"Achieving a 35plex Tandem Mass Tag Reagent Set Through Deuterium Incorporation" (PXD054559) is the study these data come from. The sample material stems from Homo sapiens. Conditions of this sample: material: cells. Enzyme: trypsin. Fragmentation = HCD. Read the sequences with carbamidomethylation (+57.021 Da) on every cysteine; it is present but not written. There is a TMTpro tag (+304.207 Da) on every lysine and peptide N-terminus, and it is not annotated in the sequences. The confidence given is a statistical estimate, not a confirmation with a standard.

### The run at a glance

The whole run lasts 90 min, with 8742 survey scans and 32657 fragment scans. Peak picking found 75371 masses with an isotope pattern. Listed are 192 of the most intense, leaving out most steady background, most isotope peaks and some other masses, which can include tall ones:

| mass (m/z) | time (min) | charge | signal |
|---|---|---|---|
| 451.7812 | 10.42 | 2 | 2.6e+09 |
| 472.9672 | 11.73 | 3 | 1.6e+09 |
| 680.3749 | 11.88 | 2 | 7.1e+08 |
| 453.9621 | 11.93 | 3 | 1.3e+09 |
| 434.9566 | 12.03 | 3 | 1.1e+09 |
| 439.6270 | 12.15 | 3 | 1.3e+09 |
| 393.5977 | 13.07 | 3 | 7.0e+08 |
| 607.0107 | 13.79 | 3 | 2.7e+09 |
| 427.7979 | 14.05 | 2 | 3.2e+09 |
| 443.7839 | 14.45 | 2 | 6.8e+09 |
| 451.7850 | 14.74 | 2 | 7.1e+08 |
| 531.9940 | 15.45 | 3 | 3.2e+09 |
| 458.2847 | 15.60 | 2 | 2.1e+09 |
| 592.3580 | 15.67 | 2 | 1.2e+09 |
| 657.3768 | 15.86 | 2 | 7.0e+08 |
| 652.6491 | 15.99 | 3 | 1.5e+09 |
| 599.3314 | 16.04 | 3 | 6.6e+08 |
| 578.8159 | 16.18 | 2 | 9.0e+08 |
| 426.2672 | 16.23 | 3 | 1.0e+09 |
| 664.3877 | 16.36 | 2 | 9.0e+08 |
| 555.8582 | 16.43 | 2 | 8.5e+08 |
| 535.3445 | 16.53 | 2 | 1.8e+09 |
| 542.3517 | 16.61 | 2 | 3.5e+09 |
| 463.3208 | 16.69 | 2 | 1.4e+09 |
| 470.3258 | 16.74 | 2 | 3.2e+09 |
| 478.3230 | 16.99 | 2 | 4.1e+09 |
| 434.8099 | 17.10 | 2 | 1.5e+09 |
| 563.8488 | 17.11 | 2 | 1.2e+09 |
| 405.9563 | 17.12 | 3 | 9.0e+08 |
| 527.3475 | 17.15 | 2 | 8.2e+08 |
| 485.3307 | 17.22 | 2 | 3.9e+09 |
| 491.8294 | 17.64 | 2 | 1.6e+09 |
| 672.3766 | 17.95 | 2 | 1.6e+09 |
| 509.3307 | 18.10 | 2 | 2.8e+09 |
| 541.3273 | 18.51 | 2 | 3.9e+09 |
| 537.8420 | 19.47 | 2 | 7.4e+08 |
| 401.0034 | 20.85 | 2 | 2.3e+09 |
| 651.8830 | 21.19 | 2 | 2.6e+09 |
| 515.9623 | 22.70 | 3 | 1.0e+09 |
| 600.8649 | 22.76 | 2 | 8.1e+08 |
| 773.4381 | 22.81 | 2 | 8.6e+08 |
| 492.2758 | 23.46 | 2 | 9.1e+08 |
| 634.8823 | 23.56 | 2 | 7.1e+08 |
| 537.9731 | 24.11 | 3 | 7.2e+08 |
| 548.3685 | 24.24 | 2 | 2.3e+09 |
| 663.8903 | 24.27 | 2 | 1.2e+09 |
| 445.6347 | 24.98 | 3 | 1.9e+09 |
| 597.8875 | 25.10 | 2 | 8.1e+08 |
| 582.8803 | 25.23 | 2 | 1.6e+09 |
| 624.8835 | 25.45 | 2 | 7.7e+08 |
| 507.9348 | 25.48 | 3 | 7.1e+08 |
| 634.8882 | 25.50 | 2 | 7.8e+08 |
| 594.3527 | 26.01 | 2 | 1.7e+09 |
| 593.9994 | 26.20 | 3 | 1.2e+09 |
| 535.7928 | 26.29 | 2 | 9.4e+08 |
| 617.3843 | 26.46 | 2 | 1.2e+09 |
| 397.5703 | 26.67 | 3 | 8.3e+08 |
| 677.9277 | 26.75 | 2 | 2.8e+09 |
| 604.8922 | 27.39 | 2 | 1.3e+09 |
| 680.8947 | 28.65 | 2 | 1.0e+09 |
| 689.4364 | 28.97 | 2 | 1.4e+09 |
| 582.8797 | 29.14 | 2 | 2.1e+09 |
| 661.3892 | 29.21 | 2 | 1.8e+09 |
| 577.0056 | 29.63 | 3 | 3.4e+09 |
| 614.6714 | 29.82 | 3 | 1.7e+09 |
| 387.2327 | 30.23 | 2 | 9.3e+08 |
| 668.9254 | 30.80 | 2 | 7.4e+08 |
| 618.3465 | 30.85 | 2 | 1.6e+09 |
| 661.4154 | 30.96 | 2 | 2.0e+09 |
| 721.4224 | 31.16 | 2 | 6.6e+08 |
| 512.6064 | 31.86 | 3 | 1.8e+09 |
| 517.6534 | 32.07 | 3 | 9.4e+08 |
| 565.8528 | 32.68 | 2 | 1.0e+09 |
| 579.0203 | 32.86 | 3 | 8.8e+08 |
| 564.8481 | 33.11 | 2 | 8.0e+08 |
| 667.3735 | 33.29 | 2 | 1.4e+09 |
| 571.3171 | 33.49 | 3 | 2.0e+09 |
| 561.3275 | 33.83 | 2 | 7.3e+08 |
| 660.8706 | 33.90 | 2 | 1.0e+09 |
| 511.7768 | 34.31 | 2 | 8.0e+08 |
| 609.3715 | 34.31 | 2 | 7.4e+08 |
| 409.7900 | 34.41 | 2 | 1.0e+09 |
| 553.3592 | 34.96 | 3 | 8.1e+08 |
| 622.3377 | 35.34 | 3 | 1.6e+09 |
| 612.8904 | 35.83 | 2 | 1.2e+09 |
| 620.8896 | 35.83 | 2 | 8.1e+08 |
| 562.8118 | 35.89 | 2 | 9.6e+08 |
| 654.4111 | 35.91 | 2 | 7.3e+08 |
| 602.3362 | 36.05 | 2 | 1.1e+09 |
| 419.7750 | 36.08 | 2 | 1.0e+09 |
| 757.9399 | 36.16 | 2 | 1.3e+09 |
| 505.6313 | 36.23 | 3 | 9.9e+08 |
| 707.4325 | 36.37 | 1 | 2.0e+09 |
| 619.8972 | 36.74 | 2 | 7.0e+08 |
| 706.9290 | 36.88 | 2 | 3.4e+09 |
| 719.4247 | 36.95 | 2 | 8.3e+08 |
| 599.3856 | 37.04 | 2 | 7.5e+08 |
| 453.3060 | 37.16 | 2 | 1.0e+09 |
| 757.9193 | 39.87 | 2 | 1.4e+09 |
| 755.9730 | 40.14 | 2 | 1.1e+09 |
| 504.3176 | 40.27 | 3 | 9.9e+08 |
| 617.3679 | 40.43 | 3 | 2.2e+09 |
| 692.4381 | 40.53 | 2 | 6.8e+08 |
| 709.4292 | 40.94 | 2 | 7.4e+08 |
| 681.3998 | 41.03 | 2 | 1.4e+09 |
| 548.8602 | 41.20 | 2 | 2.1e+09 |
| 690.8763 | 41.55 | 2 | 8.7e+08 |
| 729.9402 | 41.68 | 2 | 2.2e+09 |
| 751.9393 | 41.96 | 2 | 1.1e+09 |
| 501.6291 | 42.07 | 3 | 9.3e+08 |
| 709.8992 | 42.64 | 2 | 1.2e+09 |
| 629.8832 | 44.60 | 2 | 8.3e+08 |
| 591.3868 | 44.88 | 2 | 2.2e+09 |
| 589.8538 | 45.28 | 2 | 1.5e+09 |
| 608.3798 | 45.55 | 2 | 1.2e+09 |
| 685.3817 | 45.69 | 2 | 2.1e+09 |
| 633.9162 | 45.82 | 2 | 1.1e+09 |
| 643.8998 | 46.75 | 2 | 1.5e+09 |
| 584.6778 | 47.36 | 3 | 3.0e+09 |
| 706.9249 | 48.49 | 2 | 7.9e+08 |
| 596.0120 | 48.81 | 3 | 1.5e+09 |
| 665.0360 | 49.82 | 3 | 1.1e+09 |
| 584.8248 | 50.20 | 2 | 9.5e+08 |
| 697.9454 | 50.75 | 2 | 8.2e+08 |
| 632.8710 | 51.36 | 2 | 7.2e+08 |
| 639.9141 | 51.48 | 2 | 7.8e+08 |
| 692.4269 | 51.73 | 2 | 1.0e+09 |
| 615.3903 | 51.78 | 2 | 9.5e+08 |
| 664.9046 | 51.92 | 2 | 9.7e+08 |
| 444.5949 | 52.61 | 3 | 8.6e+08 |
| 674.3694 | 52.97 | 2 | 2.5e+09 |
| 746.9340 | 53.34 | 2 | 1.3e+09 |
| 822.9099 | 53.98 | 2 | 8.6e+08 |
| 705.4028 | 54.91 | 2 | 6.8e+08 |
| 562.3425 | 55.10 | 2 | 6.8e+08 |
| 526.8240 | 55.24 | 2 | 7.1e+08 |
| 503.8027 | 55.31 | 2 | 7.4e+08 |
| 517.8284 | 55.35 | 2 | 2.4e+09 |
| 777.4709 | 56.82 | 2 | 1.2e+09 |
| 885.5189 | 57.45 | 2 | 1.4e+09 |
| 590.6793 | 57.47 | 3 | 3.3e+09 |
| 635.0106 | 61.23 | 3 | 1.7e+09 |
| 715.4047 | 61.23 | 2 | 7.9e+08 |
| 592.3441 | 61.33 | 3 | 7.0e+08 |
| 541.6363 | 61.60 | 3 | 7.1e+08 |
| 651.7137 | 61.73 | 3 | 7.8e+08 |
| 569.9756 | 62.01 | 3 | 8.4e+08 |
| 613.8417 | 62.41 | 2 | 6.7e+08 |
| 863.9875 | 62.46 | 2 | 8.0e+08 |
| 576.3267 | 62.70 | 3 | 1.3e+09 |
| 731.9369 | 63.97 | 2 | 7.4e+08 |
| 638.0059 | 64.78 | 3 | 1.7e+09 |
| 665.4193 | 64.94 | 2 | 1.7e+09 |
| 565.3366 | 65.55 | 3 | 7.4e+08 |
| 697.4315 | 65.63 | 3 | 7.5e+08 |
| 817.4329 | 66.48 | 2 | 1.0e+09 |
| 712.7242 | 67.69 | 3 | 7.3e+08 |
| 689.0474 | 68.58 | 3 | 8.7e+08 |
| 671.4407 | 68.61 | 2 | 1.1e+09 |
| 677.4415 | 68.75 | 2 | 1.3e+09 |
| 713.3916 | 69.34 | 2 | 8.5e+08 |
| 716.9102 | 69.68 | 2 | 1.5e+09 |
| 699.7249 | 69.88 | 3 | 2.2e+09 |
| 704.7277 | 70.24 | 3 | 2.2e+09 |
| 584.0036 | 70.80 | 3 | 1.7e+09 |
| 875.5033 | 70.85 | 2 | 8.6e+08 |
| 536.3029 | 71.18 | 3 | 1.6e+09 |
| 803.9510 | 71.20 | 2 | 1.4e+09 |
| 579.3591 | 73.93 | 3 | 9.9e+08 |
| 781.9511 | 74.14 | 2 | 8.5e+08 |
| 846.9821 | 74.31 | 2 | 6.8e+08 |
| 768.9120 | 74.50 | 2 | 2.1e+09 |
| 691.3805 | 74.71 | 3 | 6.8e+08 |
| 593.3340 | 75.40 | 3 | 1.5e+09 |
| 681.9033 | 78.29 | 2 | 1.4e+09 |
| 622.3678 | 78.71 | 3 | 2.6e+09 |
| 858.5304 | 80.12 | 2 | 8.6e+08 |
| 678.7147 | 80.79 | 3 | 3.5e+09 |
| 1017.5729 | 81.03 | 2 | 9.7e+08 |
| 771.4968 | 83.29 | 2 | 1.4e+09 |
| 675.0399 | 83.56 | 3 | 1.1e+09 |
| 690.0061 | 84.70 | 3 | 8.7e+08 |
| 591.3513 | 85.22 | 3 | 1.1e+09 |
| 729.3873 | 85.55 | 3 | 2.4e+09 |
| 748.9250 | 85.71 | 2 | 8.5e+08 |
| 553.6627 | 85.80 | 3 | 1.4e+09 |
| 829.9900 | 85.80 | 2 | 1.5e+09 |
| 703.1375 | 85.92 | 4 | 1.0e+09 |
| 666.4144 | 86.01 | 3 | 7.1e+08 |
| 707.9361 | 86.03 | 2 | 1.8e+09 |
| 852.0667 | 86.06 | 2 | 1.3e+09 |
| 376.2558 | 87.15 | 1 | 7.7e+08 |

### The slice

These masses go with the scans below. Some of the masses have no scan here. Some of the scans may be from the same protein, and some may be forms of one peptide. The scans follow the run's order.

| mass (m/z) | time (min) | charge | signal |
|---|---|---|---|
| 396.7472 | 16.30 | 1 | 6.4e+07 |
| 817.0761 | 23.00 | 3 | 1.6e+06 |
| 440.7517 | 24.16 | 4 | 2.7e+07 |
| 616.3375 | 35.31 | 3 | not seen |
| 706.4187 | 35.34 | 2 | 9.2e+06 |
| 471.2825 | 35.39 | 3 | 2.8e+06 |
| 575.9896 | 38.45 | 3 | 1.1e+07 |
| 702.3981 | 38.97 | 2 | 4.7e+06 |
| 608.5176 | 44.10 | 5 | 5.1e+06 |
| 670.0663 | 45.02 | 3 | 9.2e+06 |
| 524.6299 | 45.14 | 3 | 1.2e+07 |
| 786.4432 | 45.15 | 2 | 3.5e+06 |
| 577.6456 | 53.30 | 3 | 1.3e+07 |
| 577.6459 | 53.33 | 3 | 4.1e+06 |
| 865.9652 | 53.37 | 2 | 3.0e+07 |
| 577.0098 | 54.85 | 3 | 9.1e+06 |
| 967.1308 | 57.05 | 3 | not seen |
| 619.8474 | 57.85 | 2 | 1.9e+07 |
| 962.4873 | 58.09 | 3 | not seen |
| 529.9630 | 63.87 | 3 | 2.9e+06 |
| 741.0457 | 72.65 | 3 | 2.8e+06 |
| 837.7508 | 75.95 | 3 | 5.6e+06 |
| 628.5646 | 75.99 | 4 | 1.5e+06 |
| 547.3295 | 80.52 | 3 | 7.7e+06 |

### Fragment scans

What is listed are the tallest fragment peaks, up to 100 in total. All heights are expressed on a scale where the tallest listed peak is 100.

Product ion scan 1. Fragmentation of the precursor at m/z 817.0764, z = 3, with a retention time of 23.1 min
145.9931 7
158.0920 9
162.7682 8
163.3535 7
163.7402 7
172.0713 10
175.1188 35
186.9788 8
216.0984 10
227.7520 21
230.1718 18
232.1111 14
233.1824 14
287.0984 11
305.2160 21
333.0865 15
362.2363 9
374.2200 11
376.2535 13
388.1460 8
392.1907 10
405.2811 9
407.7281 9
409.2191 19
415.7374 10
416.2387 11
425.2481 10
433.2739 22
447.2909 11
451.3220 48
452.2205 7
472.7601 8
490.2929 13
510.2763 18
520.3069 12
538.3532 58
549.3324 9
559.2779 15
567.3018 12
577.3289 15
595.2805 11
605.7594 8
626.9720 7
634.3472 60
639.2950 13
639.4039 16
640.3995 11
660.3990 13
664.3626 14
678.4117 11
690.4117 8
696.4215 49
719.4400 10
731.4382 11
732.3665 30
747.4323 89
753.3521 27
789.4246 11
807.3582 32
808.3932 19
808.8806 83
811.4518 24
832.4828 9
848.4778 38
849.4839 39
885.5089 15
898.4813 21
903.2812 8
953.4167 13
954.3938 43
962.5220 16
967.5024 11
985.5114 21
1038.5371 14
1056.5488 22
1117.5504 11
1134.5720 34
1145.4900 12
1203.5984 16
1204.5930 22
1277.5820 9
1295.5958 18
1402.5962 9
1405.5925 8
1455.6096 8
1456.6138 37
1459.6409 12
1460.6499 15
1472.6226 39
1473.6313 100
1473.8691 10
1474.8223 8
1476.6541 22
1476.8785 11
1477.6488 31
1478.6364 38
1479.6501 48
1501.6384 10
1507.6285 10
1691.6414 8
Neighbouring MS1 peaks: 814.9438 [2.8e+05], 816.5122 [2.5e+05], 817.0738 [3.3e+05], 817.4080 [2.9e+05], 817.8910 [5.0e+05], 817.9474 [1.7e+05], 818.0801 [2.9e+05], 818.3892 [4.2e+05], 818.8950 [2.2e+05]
Labelled peaks:
287.10  int. NGD
305.22  whole tag
333.09  int. GDC
388.15  int. TNGD
405.28  a1
433.27  b1
451.32  y1
520.31  b2
538.35  y2
634.35  b3
639.40  y3
678.41  y4-H2O
696.42  y4
719.44  a4
747.43  b4
811.45  y5
848.48  b5
849.48  b5+i
898.48  y6
962.52  b6
967.50  y7-H2O
985.51  y7
1038.54  y8-H2O
1056.55  y8
1117.55  b8-NH3
1134.57  b8
1277.58  b9-NH3
Call: QSNLTNGDCVASSDGTSK, 0.99
Source protein: F-box only protein 30 (FBXO30, Q8TB52)

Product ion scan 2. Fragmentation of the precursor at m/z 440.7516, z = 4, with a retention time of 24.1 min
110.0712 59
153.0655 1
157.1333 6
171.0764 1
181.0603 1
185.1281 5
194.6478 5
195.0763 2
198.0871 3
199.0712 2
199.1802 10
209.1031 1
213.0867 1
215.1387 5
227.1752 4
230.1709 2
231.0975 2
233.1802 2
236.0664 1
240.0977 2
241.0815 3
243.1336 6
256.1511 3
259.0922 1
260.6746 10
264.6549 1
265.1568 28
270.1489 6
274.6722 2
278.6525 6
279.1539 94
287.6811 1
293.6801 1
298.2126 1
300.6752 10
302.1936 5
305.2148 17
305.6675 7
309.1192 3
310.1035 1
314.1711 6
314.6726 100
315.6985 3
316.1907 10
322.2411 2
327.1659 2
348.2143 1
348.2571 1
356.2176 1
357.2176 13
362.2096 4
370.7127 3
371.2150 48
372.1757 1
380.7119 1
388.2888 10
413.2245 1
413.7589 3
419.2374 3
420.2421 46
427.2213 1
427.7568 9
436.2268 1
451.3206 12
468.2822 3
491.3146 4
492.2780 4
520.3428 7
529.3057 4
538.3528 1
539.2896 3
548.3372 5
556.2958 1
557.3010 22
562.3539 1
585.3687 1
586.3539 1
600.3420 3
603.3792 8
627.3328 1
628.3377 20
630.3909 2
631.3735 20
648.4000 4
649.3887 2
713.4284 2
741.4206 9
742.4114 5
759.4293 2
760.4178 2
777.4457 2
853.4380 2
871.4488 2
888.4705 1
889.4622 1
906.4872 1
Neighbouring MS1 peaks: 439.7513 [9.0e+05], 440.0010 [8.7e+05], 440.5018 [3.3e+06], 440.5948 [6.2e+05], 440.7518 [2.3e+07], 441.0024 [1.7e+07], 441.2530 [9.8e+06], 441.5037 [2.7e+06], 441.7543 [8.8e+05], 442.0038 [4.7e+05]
Labelled peaks:
110.07  immonium H
157.13  int. AL-CO
185.13  int. AL
198.09  int. QS(-h2o)
199.18  int. LL-CO
209.10  int. HA
215.14  int. LE-CO
227.18  int. LL
231.10  int. EE-CO
241.08  int. EE-H2O
243.13  int. LE
259.09  int. EE
260.67  y2(2+)
270.15  b2-H2O(2+)
279.15  b2(2+)
298.21  int. ALL
305.21  whole tag
305.67  b3-H2O(2+)
314.67  b3(2+)
315.70  y3-H2O(2+)
316.19  y3-NH3(2+)
356.22  int. LLE
362.21  b4-H2O(2+)
371.22  b4(2+)
372.18  int. LEE
380.71  y4-NH3(2+)
420.24  b1
427.76  b5(2+)
451.32  y1
492.28  b6(2+)
520.34  y2
529.31  a2
539.29  b2-H2O
557.30  b2
600.34  a3
628.34  b3
630.39  y3-H2O
631.37  y3-NH3
648.40  y3
713.43  a4
741.42  b4
759.43  y4-H2O
760.42  y4-NH3
777.45  y4
888.47  y5-H2O
889.46  y5-NH3
906.49  y5
Call: DHALLEEQS(-h2o)K, 0.90
Source protein: Alpha-actinin-4 (ACTN4, O43707)

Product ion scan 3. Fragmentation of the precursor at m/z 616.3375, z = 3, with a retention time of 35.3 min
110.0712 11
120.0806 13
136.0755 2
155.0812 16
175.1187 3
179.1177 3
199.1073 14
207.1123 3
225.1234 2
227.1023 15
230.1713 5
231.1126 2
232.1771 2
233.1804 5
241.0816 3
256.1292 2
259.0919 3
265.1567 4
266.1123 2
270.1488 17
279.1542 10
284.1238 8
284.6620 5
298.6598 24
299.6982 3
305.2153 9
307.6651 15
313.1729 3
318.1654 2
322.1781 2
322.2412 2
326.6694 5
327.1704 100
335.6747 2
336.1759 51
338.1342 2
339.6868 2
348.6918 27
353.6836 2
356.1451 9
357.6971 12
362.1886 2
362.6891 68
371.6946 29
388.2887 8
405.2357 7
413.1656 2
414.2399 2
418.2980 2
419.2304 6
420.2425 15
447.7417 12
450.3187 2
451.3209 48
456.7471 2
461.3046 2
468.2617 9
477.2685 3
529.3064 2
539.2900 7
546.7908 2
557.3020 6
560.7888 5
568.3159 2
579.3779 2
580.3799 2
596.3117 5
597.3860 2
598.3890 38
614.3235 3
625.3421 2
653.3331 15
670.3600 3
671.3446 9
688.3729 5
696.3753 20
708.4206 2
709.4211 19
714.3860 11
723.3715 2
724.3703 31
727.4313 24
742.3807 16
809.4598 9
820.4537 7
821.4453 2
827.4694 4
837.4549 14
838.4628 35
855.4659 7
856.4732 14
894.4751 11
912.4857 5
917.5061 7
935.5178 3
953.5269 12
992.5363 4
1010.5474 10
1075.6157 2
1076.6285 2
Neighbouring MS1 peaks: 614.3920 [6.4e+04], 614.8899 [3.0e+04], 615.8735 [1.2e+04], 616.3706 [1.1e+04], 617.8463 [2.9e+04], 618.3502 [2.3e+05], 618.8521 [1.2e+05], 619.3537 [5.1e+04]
Labelled peaks:
110.07  immonium H
120.08  immonium F
155.08  int. GP
241.08  int. E(-h2o)E
266.11  int. GPE(-h2o)
270.15  b2-H2O(2+)
279.15  b2(2+)
298.66  b3-H2O(2+)
299.70  y2(2+)
305.22  whole tag
307.67  b3(2+)
327.17  b4-H2O(2+)
336.18  b4(2+)
338.13  int. PE(-h2o)E
362.69  b5-H2O(2+)
371.69  b5(2+)
419.23  b6-H2O(2+)
420.24  b1
447.74  b7-H2O(2+)
451.32  y1
456.75  b7(2+)
468.26  y5(2+)
529.31  a2
539.29  b2-H2O
557.30  b2
560.79  b9(2+)
580.38  y2-H2O
596.31  b3-H2O
598.39  y2
614.32  b3
653.33  b4-H2O
671.34  b4
709.42  y3-H2O
714.39  y11(2+)
724.37  b5-H2O
727.43  y3
742.38  b5
820.45  y4-H2O
821.45  y4-NH3
827.47  a6
837.45  b6-H2O
838.46  y4
855.47  b6
894.48  b7-H2O
912.49  b7
917.51  y5-H2O
935.52  y5
992.54  y6
Call: DHGGALGPE(-h2o)EFK, 0.80; anything else, 0.20
Source protein: Alpha-actinin-4 (ACTN4, O43707), if the peptide is right

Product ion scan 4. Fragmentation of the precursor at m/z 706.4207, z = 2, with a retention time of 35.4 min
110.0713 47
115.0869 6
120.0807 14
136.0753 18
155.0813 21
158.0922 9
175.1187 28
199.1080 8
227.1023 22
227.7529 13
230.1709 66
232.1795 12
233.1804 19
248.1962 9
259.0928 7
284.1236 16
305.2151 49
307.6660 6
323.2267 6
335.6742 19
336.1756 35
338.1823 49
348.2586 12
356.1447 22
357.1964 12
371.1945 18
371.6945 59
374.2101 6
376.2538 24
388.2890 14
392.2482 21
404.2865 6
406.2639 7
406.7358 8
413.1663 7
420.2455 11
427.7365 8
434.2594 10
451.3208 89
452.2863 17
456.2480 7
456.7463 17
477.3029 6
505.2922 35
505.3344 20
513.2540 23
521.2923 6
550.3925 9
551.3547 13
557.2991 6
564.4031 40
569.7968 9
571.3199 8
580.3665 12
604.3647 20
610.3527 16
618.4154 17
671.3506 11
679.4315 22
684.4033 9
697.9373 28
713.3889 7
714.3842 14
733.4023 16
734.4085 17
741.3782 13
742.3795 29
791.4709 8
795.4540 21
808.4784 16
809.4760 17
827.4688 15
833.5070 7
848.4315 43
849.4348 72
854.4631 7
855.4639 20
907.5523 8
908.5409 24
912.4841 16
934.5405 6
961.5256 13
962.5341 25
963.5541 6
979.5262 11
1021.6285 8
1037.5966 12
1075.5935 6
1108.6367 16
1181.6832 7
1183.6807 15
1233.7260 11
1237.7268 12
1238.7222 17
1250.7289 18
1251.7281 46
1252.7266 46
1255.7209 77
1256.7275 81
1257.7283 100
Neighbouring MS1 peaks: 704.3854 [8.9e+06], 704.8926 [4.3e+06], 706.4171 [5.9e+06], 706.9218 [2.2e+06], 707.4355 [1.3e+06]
Labelled peaks:
305.22  whole tag
348.26  a1
376.25  b1
451.32  y1
477.30  a2
505.29  b2
564.40  y2
604.36  b3
679.43  y3
733.40  b4
808.48  y4
809.48  y4+i
848.43  b5
907.55  y5
961.53  b6
Call: AEVEDLK, 0.99
Source protein: Centrosomal protein of 290 kDa (CEP290, O15078)

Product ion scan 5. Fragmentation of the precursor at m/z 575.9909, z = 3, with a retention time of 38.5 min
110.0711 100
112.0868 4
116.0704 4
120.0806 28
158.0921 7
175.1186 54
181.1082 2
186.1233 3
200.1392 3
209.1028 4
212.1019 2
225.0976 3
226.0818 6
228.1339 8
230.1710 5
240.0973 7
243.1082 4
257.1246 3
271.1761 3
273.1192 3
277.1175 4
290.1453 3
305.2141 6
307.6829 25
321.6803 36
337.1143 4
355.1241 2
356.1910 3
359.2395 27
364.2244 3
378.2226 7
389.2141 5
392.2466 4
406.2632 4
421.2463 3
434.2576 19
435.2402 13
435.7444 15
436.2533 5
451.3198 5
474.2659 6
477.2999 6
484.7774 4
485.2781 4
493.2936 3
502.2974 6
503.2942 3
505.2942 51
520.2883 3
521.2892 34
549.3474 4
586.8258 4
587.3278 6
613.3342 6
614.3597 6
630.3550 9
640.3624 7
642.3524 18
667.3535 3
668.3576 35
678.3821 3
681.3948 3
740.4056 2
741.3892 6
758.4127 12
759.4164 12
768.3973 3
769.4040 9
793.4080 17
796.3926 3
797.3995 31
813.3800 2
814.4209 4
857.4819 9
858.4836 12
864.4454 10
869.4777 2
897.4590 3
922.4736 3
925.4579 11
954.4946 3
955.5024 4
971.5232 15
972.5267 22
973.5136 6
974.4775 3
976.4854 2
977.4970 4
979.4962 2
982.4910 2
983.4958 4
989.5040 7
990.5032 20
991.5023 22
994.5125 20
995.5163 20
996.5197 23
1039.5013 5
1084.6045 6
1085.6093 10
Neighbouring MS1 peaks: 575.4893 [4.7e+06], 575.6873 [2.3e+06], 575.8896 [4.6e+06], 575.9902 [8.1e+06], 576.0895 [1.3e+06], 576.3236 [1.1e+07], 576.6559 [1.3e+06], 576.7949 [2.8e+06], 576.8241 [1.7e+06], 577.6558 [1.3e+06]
Labelled peaks:
110.07  immonium H
112.09  immonium R-NH3
158.09  y1-NH3
175.12  y1
181.11  int. AH-CO
200.14  int. LN-CO
209.10  int. AH
228.13  int. LN
257.12  int. QQ
273.12  y2-NH3
290.15  y2
305.21  whole tag
321.68  b3(2+)
356.19  int. VQQ
378.22  b4(2+)
389.21  y3
406.26  a1
434.26  b1
435.24  b5(2+)
477.30  a2
484.78  b6(2+)
485.28  b6(2+)+i
502.30  y4
505.29  b2
613.33  y5-NH3
614.36  a3
630.36  y5
642.35  b3
740.41  y6-H2O
741.39  y6-NH3
758.41  y6
857.48  y7
869.48  b5
954.49  y8-NH3
971.52  y8
1084.60  y9
Call: EAHLNVQQIVDR, 0.99
Source protein: Centrosomal protein of 290 kDa (CEP290, O15078)

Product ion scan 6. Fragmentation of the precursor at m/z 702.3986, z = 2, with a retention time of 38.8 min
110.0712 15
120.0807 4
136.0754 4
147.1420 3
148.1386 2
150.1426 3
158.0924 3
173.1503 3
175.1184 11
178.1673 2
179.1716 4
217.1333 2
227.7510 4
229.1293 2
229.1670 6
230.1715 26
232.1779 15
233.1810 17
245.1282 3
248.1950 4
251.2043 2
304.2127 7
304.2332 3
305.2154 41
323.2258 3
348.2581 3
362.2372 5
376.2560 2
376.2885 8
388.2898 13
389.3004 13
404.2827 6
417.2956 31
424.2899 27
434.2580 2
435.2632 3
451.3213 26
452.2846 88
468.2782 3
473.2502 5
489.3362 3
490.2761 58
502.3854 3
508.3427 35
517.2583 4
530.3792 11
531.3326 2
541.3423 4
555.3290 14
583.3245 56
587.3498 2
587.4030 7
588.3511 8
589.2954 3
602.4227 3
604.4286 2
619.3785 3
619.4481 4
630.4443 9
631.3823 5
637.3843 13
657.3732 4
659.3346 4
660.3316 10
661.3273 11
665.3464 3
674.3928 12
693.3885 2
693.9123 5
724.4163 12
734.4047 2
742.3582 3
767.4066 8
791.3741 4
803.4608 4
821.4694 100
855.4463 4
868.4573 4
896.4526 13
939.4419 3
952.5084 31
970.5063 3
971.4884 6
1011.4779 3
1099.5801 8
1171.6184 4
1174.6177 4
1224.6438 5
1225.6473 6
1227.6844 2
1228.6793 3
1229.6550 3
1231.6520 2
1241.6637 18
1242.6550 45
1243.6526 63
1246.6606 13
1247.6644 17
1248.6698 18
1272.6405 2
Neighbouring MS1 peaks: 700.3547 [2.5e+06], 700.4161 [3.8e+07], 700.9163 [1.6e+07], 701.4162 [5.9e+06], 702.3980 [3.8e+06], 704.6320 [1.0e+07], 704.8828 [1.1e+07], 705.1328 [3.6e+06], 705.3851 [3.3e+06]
Labelled peaks:
120.08  immonium F
305.22  whole tag
424.29  a1
451.32  y1
452.28  b1
508.34  y2
555.33  a2
583.32  b2
619.38  y3-H2O
637.38  y3
693.39  precursor-H2O(2+)
724.42  y4
767.41  b4
803.46  y5-H2O
821.47  y5
868.46  a5
896.45  b5
952.51  y6
Call: FMPSEGK, 0.99
Source protein: Alpha-actinin-4 (ACTN4, O43707) (or a close relative)

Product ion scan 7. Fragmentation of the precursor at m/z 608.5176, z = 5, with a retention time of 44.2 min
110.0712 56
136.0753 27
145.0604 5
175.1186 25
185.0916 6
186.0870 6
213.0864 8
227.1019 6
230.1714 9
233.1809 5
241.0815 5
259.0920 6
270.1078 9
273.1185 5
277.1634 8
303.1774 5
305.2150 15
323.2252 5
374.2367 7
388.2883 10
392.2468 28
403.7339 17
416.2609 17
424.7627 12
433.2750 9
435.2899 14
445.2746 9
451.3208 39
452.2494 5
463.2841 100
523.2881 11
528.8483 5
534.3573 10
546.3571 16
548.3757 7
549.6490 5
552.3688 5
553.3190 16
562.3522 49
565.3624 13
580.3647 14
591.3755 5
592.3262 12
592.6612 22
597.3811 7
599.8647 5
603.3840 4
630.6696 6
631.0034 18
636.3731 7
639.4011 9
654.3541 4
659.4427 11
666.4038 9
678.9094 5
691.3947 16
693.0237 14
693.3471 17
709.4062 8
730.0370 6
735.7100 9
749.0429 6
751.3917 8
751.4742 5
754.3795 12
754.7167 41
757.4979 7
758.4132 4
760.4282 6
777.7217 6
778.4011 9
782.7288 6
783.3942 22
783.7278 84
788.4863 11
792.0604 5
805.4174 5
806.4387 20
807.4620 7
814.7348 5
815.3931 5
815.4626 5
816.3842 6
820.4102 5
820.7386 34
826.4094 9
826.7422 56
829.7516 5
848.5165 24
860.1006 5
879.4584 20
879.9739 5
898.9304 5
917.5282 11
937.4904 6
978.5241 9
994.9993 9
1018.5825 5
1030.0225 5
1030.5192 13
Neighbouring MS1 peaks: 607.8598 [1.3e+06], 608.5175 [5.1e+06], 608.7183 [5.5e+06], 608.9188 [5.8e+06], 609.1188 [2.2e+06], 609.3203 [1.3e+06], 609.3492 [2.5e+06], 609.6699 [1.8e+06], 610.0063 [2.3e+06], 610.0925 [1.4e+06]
Labelled peaks:
110.07  immonium H
136.08  immonium Y
175.12  y1
273.12  int. SGQ
277.16  y4(2+)
303.18  y2
305.22  whole tag
392.25  b1
416.26  y3
435.29  a2
445.27  b2-H2O
463.28  b2
534.36  a3
553.32  y4
562.35  b3
592.33  y13(3+)
592.66  y13(3+)+i
630.67  y14(3+)
666.40  y5
691.39  b4
754.38  y18(3+)
783.39  y19(3+)
826.41  y20(3+)
1030.02  y16-NH3(2+)
Call: SAVESGQADDERVREYYLLHLQR, 0.99
Source protein: Immunoglobulin-binding protein 1 (IGBP1, P78318)

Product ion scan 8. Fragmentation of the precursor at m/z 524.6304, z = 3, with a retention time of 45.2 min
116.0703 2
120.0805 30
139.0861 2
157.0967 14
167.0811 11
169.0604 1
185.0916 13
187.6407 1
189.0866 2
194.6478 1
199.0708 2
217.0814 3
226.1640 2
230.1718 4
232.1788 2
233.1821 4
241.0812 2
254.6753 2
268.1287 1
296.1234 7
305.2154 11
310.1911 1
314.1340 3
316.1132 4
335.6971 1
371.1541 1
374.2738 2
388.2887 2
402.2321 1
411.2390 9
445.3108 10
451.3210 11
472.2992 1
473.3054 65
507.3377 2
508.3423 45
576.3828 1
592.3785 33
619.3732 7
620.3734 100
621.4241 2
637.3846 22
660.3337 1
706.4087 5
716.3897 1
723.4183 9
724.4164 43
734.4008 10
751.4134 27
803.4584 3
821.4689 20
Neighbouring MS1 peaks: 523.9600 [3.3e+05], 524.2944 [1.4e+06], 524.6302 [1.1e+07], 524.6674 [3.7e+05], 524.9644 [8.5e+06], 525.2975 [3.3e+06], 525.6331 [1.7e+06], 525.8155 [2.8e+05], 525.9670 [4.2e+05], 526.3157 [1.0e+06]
Relative to scan 6, the neutral mass is about 168.09 Da heavier. Recurring here: scan 6's y1, y2, y3, y4 and y5. Shifted by that mass: scan 6's b1 to 620.37 (b3 here), b2 to 751.41 (b4 here).
Labelled peaks:
120.08  immonium F
157.10  int. PS-CO
167.08  int. PS-H2O
185.09  int. PS
189.09  int. SE-CO
199.07  int. SE-H2O
217.08  int. SE
226.16  y1(2+)
254.68  y2(2+)
296.12  int. PSE-H2O
305.22  whole tag
310.19  y3-H2O(2+)
314.13  int. PSE
371.15  int. PSEG
374.27  a1
402.23  y5-H2O(2+)
411.24  y5(2+)
445.31  a2
451.32  y1
473.31  b2
508.34  y2
592.38  a3
619.37  y3-H2O
620.37  b3
637.38  y3
706.41  y4-H2O
723.42  a4
724.42  y4
751.41  b4
803.46  y5-H2O
821.47  y5
Call: PAFMPSEGK, 0.99
Source protein: Alpha-actinin-4 (ACTN4, O43707) (or a close relative)

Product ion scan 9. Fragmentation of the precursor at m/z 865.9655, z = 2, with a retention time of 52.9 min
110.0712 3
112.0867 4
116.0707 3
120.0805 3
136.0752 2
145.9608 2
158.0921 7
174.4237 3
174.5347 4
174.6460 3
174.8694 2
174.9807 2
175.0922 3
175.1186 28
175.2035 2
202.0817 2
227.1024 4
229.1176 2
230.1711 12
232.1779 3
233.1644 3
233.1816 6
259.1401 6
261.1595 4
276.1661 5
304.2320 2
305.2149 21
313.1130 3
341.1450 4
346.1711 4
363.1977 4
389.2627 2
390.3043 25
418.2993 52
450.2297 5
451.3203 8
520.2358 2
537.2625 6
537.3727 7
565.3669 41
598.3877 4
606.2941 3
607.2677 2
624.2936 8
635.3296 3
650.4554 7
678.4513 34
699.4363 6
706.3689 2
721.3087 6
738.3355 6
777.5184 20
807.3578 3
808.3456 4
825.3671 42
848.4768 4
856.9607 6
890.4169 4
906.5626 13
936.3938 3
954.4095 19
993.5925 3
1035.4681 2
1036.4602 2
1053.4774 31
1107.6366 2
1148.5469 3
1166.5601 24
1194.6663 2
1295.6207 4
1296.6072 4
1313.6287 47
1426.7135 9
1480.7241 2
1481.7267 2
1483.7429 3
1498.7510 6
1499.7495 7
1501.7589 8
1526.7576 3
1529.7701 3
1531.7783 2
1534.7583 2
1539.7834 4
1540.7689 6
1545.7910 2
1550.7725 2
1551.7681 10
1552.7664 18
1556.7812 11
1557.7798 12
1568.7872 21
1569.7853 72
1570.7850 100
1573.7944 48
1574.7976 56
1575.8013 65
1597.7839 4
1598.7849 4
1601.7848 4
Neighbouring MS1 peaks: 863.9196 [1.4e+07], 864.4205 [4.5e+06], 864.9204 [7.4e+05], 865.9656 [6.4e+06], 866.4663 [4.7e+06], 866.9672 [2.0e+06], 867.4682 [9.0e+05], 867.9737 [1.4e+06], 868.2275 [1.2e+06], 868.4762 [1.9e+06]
Labelled peaks:
112.09  immonium R-NH3
120.08  immonium F
158.09  y1-NH3
175.12  y1
202.08  int. SN
229.12  int. VE
233.16  int. FI-CO
259.14  y2-NH3
261.16  int. FI
276.17  y2
305.21  whole tag
346.17  y3-NH3
363.20  y3
390.30  a1
418.30  b1
450.23  y4
520.24  y5-NH3
537.26  y5
537.37  a2
565.37  b2
607.27  y6-NH3
624.29  y6
650.46  a3
678.45  b3
721.31  y7-NH3
738.34  y7
777.52  b4
807.36  y8-H2O
808.35  y8-NH3
825.37  y8
856.96  precursor-H2O(2+)
906.56  b5
936.39  y9-H2O
954.41  y9
993.59  b6
1035.47  y10-H2O
1036.46  y10-NH3
1053.48  y10
1107.64  b7
1148.55  y11-H2O
1166.56  y11
1194.67  b8
1295.62  y12-H2O
1296.61  y12-NH3
1313.63  y12
1539.78  b12-NH3
Call: LFIVESNSSSSTR, 0.99
Source protein: Glutamate--cysteine ligase regulatory subunit (GCLM, P48507)

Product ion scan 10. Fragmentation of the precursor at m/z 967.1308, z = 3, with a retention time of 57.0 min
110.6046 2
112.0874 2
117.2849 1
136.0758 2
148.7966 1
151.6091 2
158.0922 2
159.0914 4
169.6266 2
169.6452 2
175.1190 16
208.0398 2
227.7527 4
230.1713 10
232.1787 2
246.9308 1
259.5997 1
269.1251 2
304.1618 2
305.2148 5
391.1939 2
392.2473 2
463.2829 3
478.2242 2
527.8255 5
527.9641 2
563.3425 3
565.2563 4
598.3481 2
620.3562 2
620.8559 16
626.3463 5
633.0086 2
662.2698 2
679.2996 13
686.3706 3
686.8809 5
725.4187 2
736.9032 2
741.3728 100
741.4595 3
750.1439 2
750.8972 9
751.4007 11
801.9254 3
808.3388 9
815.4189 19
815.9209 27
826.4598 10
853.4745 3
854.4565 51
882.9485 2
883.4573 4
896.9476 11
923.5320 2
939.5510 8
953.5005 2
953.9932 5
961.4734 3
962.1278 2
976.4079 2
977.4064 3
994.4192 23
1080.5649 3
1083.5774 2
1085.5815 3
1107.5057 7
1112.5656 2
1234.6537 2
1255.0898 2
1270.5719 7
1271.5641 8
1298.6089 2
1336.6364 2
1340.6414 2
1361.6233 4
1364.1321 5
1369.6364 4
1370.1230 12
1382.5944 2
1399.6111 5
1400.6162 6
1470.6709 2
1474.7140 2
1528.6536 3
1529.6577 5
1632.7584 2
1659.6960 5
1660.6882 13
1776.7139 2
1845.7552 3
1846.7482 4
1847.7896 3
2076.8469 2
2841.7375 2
Labelled peaks:
112.09  immonium R-NH3
136.08  immonium Y
158.09  y1-NH3
159.09  immonium W
175.12  y1
304.16  y2
305.21  whole tag
391.19  y3
392.25  b1
478.22  y4
527.83  b4(2+)
563.34  b5(2+)
565.26  y5
620.86  b6(2+)
662.27  y6-NH3
679.30  y6
686.37  b7(2+)
750.90  b8(2+)
751.40  b8(2+)+i
808.34  y7
815.42  b9(2+)
815.92  b9(2+)+i
896.95  b10(2+)
953.50  b11(2+)
976.41  y8-H2O
977.41  y8-NH3
994.42  y8
1107.51  y9
1255.09  b16(2+)
1270.57  y10
1271.56  y10+i
1298.61  b17(2+)
1382.59  y11-NH3
1399.61  y11
1400.62  y11+i
1528.65  y12
1529.66  y12+i
1659.70  y13
1845.76  y15
1846.75  y15+i
Call: SKTEADMEEYIWENSSSER, 0.90
Source protein: Small ribosomal subunit protein mS35 (MRPS35, P82673)

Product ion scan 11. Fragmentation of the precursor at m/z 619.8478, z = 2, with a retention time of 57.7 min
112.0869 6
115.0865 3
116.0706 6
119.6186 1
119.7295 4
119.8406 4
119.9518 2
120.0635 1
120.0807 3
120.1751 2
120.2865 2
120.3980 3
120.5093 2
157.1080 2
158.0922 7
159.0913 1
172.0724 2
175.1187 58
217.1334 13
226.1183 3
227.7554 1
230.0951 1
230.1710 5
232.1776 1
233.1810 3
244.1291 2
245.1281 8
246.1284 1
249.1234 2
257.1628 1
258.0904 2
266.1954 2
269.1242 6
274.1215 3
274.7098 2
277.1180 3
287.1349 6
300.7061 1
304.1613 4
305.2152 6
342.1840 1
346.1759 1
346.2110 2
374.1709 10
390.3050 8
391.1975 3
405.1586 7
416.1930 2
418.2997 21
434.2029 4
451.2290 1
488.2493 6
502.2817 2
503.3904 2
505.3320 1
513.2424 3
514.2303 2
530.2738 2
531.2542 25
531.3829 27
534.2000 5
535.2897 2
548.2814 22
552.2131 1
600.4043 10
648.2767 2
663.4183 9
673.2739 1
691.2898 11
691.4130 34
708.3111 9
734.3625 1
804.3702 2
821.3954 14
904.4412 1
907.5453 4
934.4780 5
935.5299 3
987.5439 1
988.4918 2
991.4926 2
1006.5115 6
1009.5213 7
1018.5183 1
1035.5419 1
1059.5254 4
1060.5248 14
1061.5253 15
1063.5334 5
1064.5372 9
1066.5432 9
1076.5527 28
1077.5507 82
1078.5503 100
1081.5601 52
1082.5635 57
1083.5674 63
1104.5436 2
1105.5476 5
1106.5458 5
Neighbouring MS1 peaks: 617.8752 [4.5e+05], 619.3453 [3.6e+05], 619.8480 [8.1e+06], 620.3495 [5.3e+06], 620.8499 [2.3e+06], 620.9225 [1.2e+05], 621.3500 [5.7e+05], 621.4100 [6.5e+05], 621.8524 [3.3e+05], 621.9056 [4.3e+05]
Labelled peaks:
112.09  immonium R-NH3
120.08  immonium F
157.11  y1-H2O
158.09  y1-NH3
175.12  y1
287.13  y2-NH3
304.16  y2
305.22  whole tag
374.17  int. PFE
390.31  a1
405.16  int. CPF
418.30  b1
434.20  y3-NH3
451.23  y3
503.39  a2
530.27  y4-H2O
531.25  y4-NH3
531.38  b2
534.20  int. CPFE
548.28  y4
663.42  a3
691.29  y5-NH3
691.41  b3
708.31  y5
804.37  y6-NH3
821.40  y6
935.53  b5
Call: LLCPFER, 0.99
Source protein: F-box only protein 30 (FBXO30, Q8TB52)

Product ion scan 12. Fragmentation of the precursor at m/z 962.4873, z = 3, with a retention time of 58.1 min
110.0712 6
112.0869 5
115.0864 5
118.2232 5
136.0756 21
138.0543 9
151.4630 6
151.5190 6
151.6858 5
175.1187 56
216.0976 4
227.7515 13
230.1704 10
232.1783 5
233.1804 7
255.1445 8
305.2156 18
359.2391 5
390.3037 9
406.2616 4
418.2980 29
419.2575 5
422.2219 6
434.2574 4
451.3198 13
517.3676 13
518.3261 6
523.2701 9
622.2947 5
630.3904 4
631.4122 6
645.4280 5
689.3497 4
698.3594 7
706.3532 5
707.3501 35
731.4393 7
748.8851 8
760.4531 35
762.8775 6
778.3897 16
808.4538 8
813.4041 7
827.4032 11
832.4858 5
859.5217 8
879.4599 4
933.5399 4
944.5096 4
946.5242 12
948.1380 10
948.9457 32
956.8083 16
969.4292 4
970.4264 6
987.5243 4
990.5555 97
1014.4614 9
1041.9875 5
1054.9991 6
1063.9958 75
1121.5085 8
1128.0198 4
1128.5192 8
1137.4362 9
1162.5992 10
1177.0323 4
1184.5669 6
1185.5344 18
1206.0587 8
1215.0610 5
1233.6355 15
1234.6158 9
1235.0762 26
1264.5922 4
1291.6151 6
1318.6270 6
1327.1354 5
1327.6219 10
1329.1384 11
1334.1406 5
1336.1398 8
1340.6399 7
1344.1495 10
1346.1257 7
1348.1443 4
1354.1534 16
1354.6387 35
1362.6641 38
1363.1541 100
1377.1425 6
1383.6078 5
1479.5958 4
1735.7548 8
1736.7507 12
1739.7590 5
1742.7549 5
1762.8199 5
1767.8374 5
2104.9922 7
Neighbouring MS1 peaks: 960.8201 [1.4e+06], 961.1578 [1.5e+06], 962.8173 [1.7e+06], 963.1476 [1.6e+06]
Labelled peaks:
112.09  immonium R-NH3
136.08  immonium Y
175.12  y1
255.14  y2-NH3
305.22  whole tag
419.26  b1
518.33  b2
631.41  b3
956.81  precursor-NH3(3+)
969.43  y9
970.43  y19-NH3(2+)
987.52  b17(2+)
1128.02  y22(2+)
1128.52  y22(2+)+i
1184.57  y23(2+)
1383.61  y14
Call: NVIGLQMGTNR(me)GASQAGMTGYGMPR, 0.35; anything else, 0.65
Source protein: Transgelin-2 (TAGLN2, P37802), if the peptide is right

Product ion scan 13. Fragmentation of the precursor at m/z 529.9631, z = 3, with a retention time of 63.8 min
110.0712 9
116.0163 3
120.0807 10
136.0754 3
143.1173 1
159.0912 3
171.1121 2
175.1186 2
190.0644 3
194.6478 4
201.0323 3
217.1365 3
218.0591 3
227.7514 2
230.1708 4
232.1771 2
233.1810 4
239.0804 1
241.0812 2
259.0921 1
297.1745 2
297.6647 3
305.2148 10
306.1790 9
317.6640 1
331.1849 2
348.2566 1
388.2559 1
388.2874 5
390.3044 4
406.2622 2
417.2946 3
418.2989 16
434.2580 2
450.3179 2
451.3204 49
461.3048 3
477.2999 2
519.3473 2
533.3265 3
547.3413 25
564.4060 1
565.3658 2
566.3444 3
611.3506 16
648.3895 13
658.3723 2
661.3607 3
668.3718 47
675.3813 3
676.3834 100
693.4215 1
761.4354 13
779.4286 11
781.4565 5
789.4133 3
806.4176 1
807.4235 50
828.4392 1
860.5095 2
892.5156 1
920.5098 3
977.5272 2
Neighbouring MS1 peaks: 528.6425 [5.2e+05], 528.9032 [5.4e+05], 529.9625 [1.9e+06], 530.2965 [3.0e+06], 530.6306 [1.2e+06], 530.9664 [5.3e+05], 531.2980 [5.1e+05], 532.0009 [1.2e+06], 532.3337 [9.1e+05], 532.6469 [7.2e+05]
Labelled peaks:
143.12  int. LG-CO
171.11  int. LG
190.06  int. GC-CO
218.06  int. GC
241.08  int. EE-H2O
259.09  int. EE
297.66  y2-NH3(2+)
305.21  whole tag
306.18  y2(2+)
390.30  a1
418.30  b1
451.32  y1
519.35  a2
547.34  b2
611.35  y2
648.39  a3
658.37  b3-H2O
668.37  y3
676.38  b3
779.43  a4
781.46  y4
789.41  b4-H2O
807.42  b4
892.52  a5
920.51  b5
977.53  b6
Call: LEEMLGCK, 0.99
Source protein: Dihydroxyacetone phosphate acyltransferase (GNPAT, O15228)

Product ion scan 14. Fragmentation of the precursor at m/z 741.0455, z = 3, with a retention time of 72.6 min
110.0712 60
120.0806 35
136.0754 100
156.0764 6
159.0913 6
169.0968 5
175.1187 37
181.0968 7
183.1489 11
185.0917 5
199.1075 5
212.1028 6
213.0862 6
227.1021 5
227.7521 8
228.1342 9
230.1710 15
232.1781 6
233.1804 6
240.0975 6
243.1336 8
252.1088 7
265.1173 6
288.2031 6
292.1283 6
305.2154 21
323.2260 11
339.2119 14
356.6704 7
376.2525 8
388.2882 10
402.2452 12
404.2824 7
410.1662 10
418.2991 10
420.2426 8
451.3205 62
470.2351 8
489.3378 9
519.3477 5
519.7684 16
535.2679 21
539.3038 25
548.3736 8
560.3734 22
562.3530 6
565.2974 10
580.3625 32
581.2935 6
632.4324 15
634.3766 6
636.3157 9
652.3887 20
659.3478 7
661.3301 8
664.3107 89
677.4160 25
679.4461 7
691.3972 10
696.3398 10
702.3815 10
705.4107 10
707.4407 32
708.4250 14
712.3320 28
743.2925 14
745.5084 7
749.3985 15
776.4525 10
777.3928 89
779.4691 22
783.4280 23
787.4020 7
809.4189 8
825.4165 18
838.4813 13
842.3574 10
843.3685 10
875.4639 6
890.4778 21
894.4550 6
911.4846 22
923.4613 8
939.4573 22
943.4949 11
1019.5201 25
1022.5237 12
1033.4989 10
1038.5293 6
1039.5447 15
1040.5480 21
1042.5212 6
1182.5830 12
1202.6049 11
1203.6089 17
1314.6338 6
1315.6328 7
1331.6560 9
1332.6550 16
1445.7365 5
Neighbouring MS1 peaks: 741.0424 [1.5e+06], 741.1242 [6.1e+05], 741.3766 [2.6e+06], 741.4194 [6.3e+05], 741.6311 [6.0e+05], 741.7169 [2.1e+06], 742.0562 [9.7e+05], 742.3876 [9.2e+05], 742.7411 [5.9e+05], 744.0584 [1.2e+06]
Labelled peaks:
110.07  immonium H
136.08  immonium Y
175.12  y1
228.13  int. NL
243.13  int. EI
252.11  int. HN
288.20  y2
292.13  int. YQ
305.22  whole tag
402.25  y3
420.24  b1
535.27  b2
539.30  y4
636.32  a3
652.39  y5
664.31  b3
749.40  a4
777.39  b4
783.43  y6
890.48  b5
894.46  y7-NH3
911.48  y7
1019.52  b6
1022.52  y8-NH3
1039.54  y8
1182.58  b7
1202.60  y9
1314.63  y10-NH3
1315.63  y10-NH3+i
1331.66  y10
Call: DDEIIEYQQMLHNLR, 0.99
Source protein: Centrosomal protein of 290 kDa (CEP290, O15078)

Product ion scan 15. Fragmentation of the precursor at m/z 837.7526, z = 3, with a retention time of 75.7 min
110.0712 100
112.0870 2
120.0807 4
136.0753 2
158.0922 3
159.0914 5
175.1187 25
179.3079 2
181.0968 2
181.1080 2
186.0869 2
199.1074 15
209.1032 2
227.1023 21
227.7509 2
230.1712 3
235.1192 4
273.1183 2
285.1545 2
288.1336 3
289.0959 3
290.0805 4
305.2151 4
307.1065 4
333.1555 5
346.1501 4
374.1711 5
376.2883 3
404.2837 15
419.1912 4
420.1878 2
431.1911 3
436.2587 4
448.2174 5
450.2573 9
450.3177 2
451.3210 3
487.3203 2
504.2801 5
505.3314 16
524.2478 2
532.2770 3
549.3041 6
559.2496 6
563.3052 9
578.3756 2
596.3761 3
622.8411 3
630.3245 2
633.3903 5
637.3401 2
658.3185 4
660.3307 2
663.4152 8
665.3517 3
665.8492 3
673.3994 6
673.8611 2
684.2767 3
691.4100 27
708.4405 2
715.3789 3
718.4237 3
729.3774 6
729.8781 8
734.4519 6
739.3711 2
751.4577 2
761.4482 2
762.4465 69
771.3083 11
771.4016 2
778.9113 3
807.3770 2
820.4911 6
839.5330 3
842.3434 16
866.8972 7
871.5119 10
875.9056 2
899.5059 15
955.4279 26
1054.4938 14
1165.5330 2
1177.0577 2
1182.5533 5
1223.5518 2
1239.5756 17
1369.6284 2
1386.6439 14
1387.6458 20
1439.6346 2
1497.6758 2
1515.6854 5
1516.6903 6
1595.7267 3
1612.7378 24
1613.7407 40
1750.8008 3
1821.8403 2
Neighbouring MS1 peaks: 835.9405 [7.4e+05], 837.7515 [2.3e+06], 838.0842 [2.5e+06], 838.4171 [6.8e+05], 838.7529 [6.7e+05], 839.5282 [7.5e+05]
Labelled peaks:
110.07  immonium H
112.09  immonium R-NH3
120.08  immonium F
158.09  y1-NH3
159.09  immonium W
175.12  y1
181.11  int. AH-CO
186.09  int. GQ
199.11  int. PE-CO
209.10  int. AH
227.10  int. PE
235.12  int. HP
273.12  y2-NH3
285.15  int. GQV
288.13  int. TW
305.22  whole tag
333.16  int. FGQ
374.17  int. PEF
376.29  a1
404.28  b1
420.19  y3-NH3
431.19  int. PEFG
450.26  b5(2+)
487.32  b2-H2O
505.33  b2
524.25  y4
559.25  int. PEFGQ
563.31  b7(2+)
658.32  int. PEFGQV
663.42  a3
665.35  b9(2+)
665.85  b9(2+)+i
673.40  b3-H2O
684.28  y5
691.41  b3
729.38  b10(2+)
729.88  b10(2+)+i
734.45  a4
762.45  b4
771.31  y6
778.91  b11(2+)
842.34  y7
866.90  y15-NH3(2+)
871.51  a5
899.51  b5
955.43  y8
1054.49  y9
1165.53  y10-NH3
1182.55  y10
1239.58  y11
1369.63  y12-NH3
1386.64  y12
1387.65  y12+i
1497.68  y13-H2O
1515.69  y13
1516.69  y13+i
1595.73  y14-NH3
1612.74  y14
1613.74  y14+i
Call: VTWAHPEFGQVLASCSFDR, 0.99
Source protein: Nucleoporin SEH1 (SEH1L, Q96EE3)

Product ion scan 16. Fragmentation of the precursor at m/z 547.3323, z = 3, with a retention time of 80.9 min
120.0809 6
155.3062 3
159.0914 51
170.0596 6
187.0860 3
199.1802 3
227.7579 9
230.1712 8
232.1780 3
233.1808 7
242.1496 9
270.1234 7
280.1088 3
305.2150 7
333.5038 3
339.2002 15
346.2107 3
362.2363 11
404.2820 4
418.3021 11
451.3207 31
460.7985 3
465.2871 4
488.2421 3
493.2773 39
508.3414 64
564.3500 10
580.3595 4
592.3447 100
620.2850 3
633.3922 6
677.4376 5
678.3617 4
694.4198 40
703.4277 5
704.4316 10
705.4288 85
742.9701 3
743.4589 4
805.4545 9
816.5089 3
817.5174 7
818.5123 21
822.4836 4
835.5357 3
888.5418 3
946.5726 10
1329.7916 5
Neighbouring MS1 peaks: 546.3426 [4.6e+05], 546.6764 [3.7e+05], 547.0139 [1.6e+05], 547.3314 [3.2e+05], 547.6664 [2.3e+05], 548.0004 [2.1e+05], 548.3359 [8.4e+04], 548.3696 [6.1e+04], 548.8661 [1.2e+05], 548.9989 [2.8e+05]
Labelled peaks:
159.09  immonium W
242.15  int. LQ
305.22  whole tag
339.20  y3-NH3(2+)
362.24  b1
451.32  y1
493.28  b2
508.34  y2
564.35  a3
592.34  b3
677.44  a4
694.42  y3
705.43  b4
805.45  y4-NH3
818.51  b5
822.48  y4
946.57  b6
Call: GMVILQWGK, 0.99
Source protein: F-box only protein 30 (FBXO30, Q8TB52)

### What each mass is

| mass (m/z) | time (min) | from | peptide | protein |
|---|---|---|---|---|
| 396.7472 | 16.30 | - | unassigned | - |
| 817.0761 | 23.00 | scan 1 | QSNLTNGDCVASSDGTSK | FBXO30 |
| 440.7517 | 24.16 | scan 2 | DHALLEEQS(-h2o)K | ACTN4 |
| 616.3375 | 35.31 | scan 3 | DHGGALGPE(-h2o)EFK (uncertain) | ACTN4, if the peptide is right |
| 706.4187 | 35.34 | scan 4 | AEVEDLK | CEP290 |
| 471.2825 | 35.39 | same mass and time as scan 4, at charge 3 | AEVEDLK | CEP290 |
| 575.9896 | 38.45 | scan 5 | EAHLNVQQIVDR | CEP290 |
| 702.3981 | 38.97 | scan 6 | FMPSEGK | ACTN4 (or a close relative) |
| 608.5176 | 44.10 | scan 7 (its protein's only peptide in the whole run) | SAVESGQADDERVREYYLLHLQR | IGBP1 (rests on one peptide) |
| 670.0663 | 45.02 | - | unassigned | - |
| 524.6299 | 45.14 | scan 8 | PAFMPSEGK | ACTN4 (or a close relative) |
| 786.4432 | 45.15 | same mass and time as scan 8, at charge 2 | PAFMPSEGK | ACTN4 (or a close relative) |
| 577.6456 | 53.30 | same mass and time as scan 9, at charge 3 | LFIVESNSSSSTR | GCLM |
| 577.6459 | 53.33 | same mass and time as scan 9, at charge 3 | LFIVESNSSSSTR | GCLM |
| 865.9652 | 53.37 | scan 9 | LFIVESNSSSSTR | GCLM |
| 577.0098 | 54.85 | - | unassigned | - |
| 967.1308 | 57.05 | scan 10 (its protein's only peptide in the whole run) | SKTEADMEEYIWENSSSER | MRPS35 (rests on one peptide) |
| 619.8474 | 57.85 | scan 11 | LLCPFER | FBXO30 |
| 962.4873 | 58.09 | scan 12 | NVIGLQMGTNR(me)GASQAGMTGYGMPR (only a guess) | TAGLN2, if the peptide is right |
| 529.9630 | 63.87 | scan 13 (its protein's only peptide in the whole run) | LEEMLGCK | GNPAT (rests on one peptide) |
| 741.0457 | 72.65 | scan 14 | DDEIIEYQQMLHNLR | CEP290 |
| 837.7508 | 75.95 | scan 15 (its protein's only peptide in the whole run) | VTWAHPEFGQVLASCSFDR | SEH1L (rests on one peptide) |
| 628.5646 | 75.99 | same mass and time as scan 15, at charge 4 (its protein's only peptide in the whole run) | VTWAHPEFGQVLASCSFDR | SEH1L (rests on one peptide) |
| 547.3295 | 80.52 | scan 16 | GMVILQWGK | FBXO30 |

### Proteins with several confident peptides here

- Scans 1, 11 and 16: 3 peptides of F-box only protein 30 (FBXO30, Q8TB52). These scans cover residues 51-57, 309-326 and 655-663 of its 745 residues.
- Scans 2, 6 and 8: 3 peptides of Alpha-actinin-4 (ACTN4, O43707). These scans cover residues 370-378 and 634-643 of its 911 residues. 2 of the peptides could also come from a close relative. Scan 3 may belong here too.
- Scans 4, 5 and 14: 3 peptides of Centrosomal protein of 290 kDa (CEP290, O15078). These scans cover residues 321-335, 1685-1691 and 1771-1782 of its 2479 residues.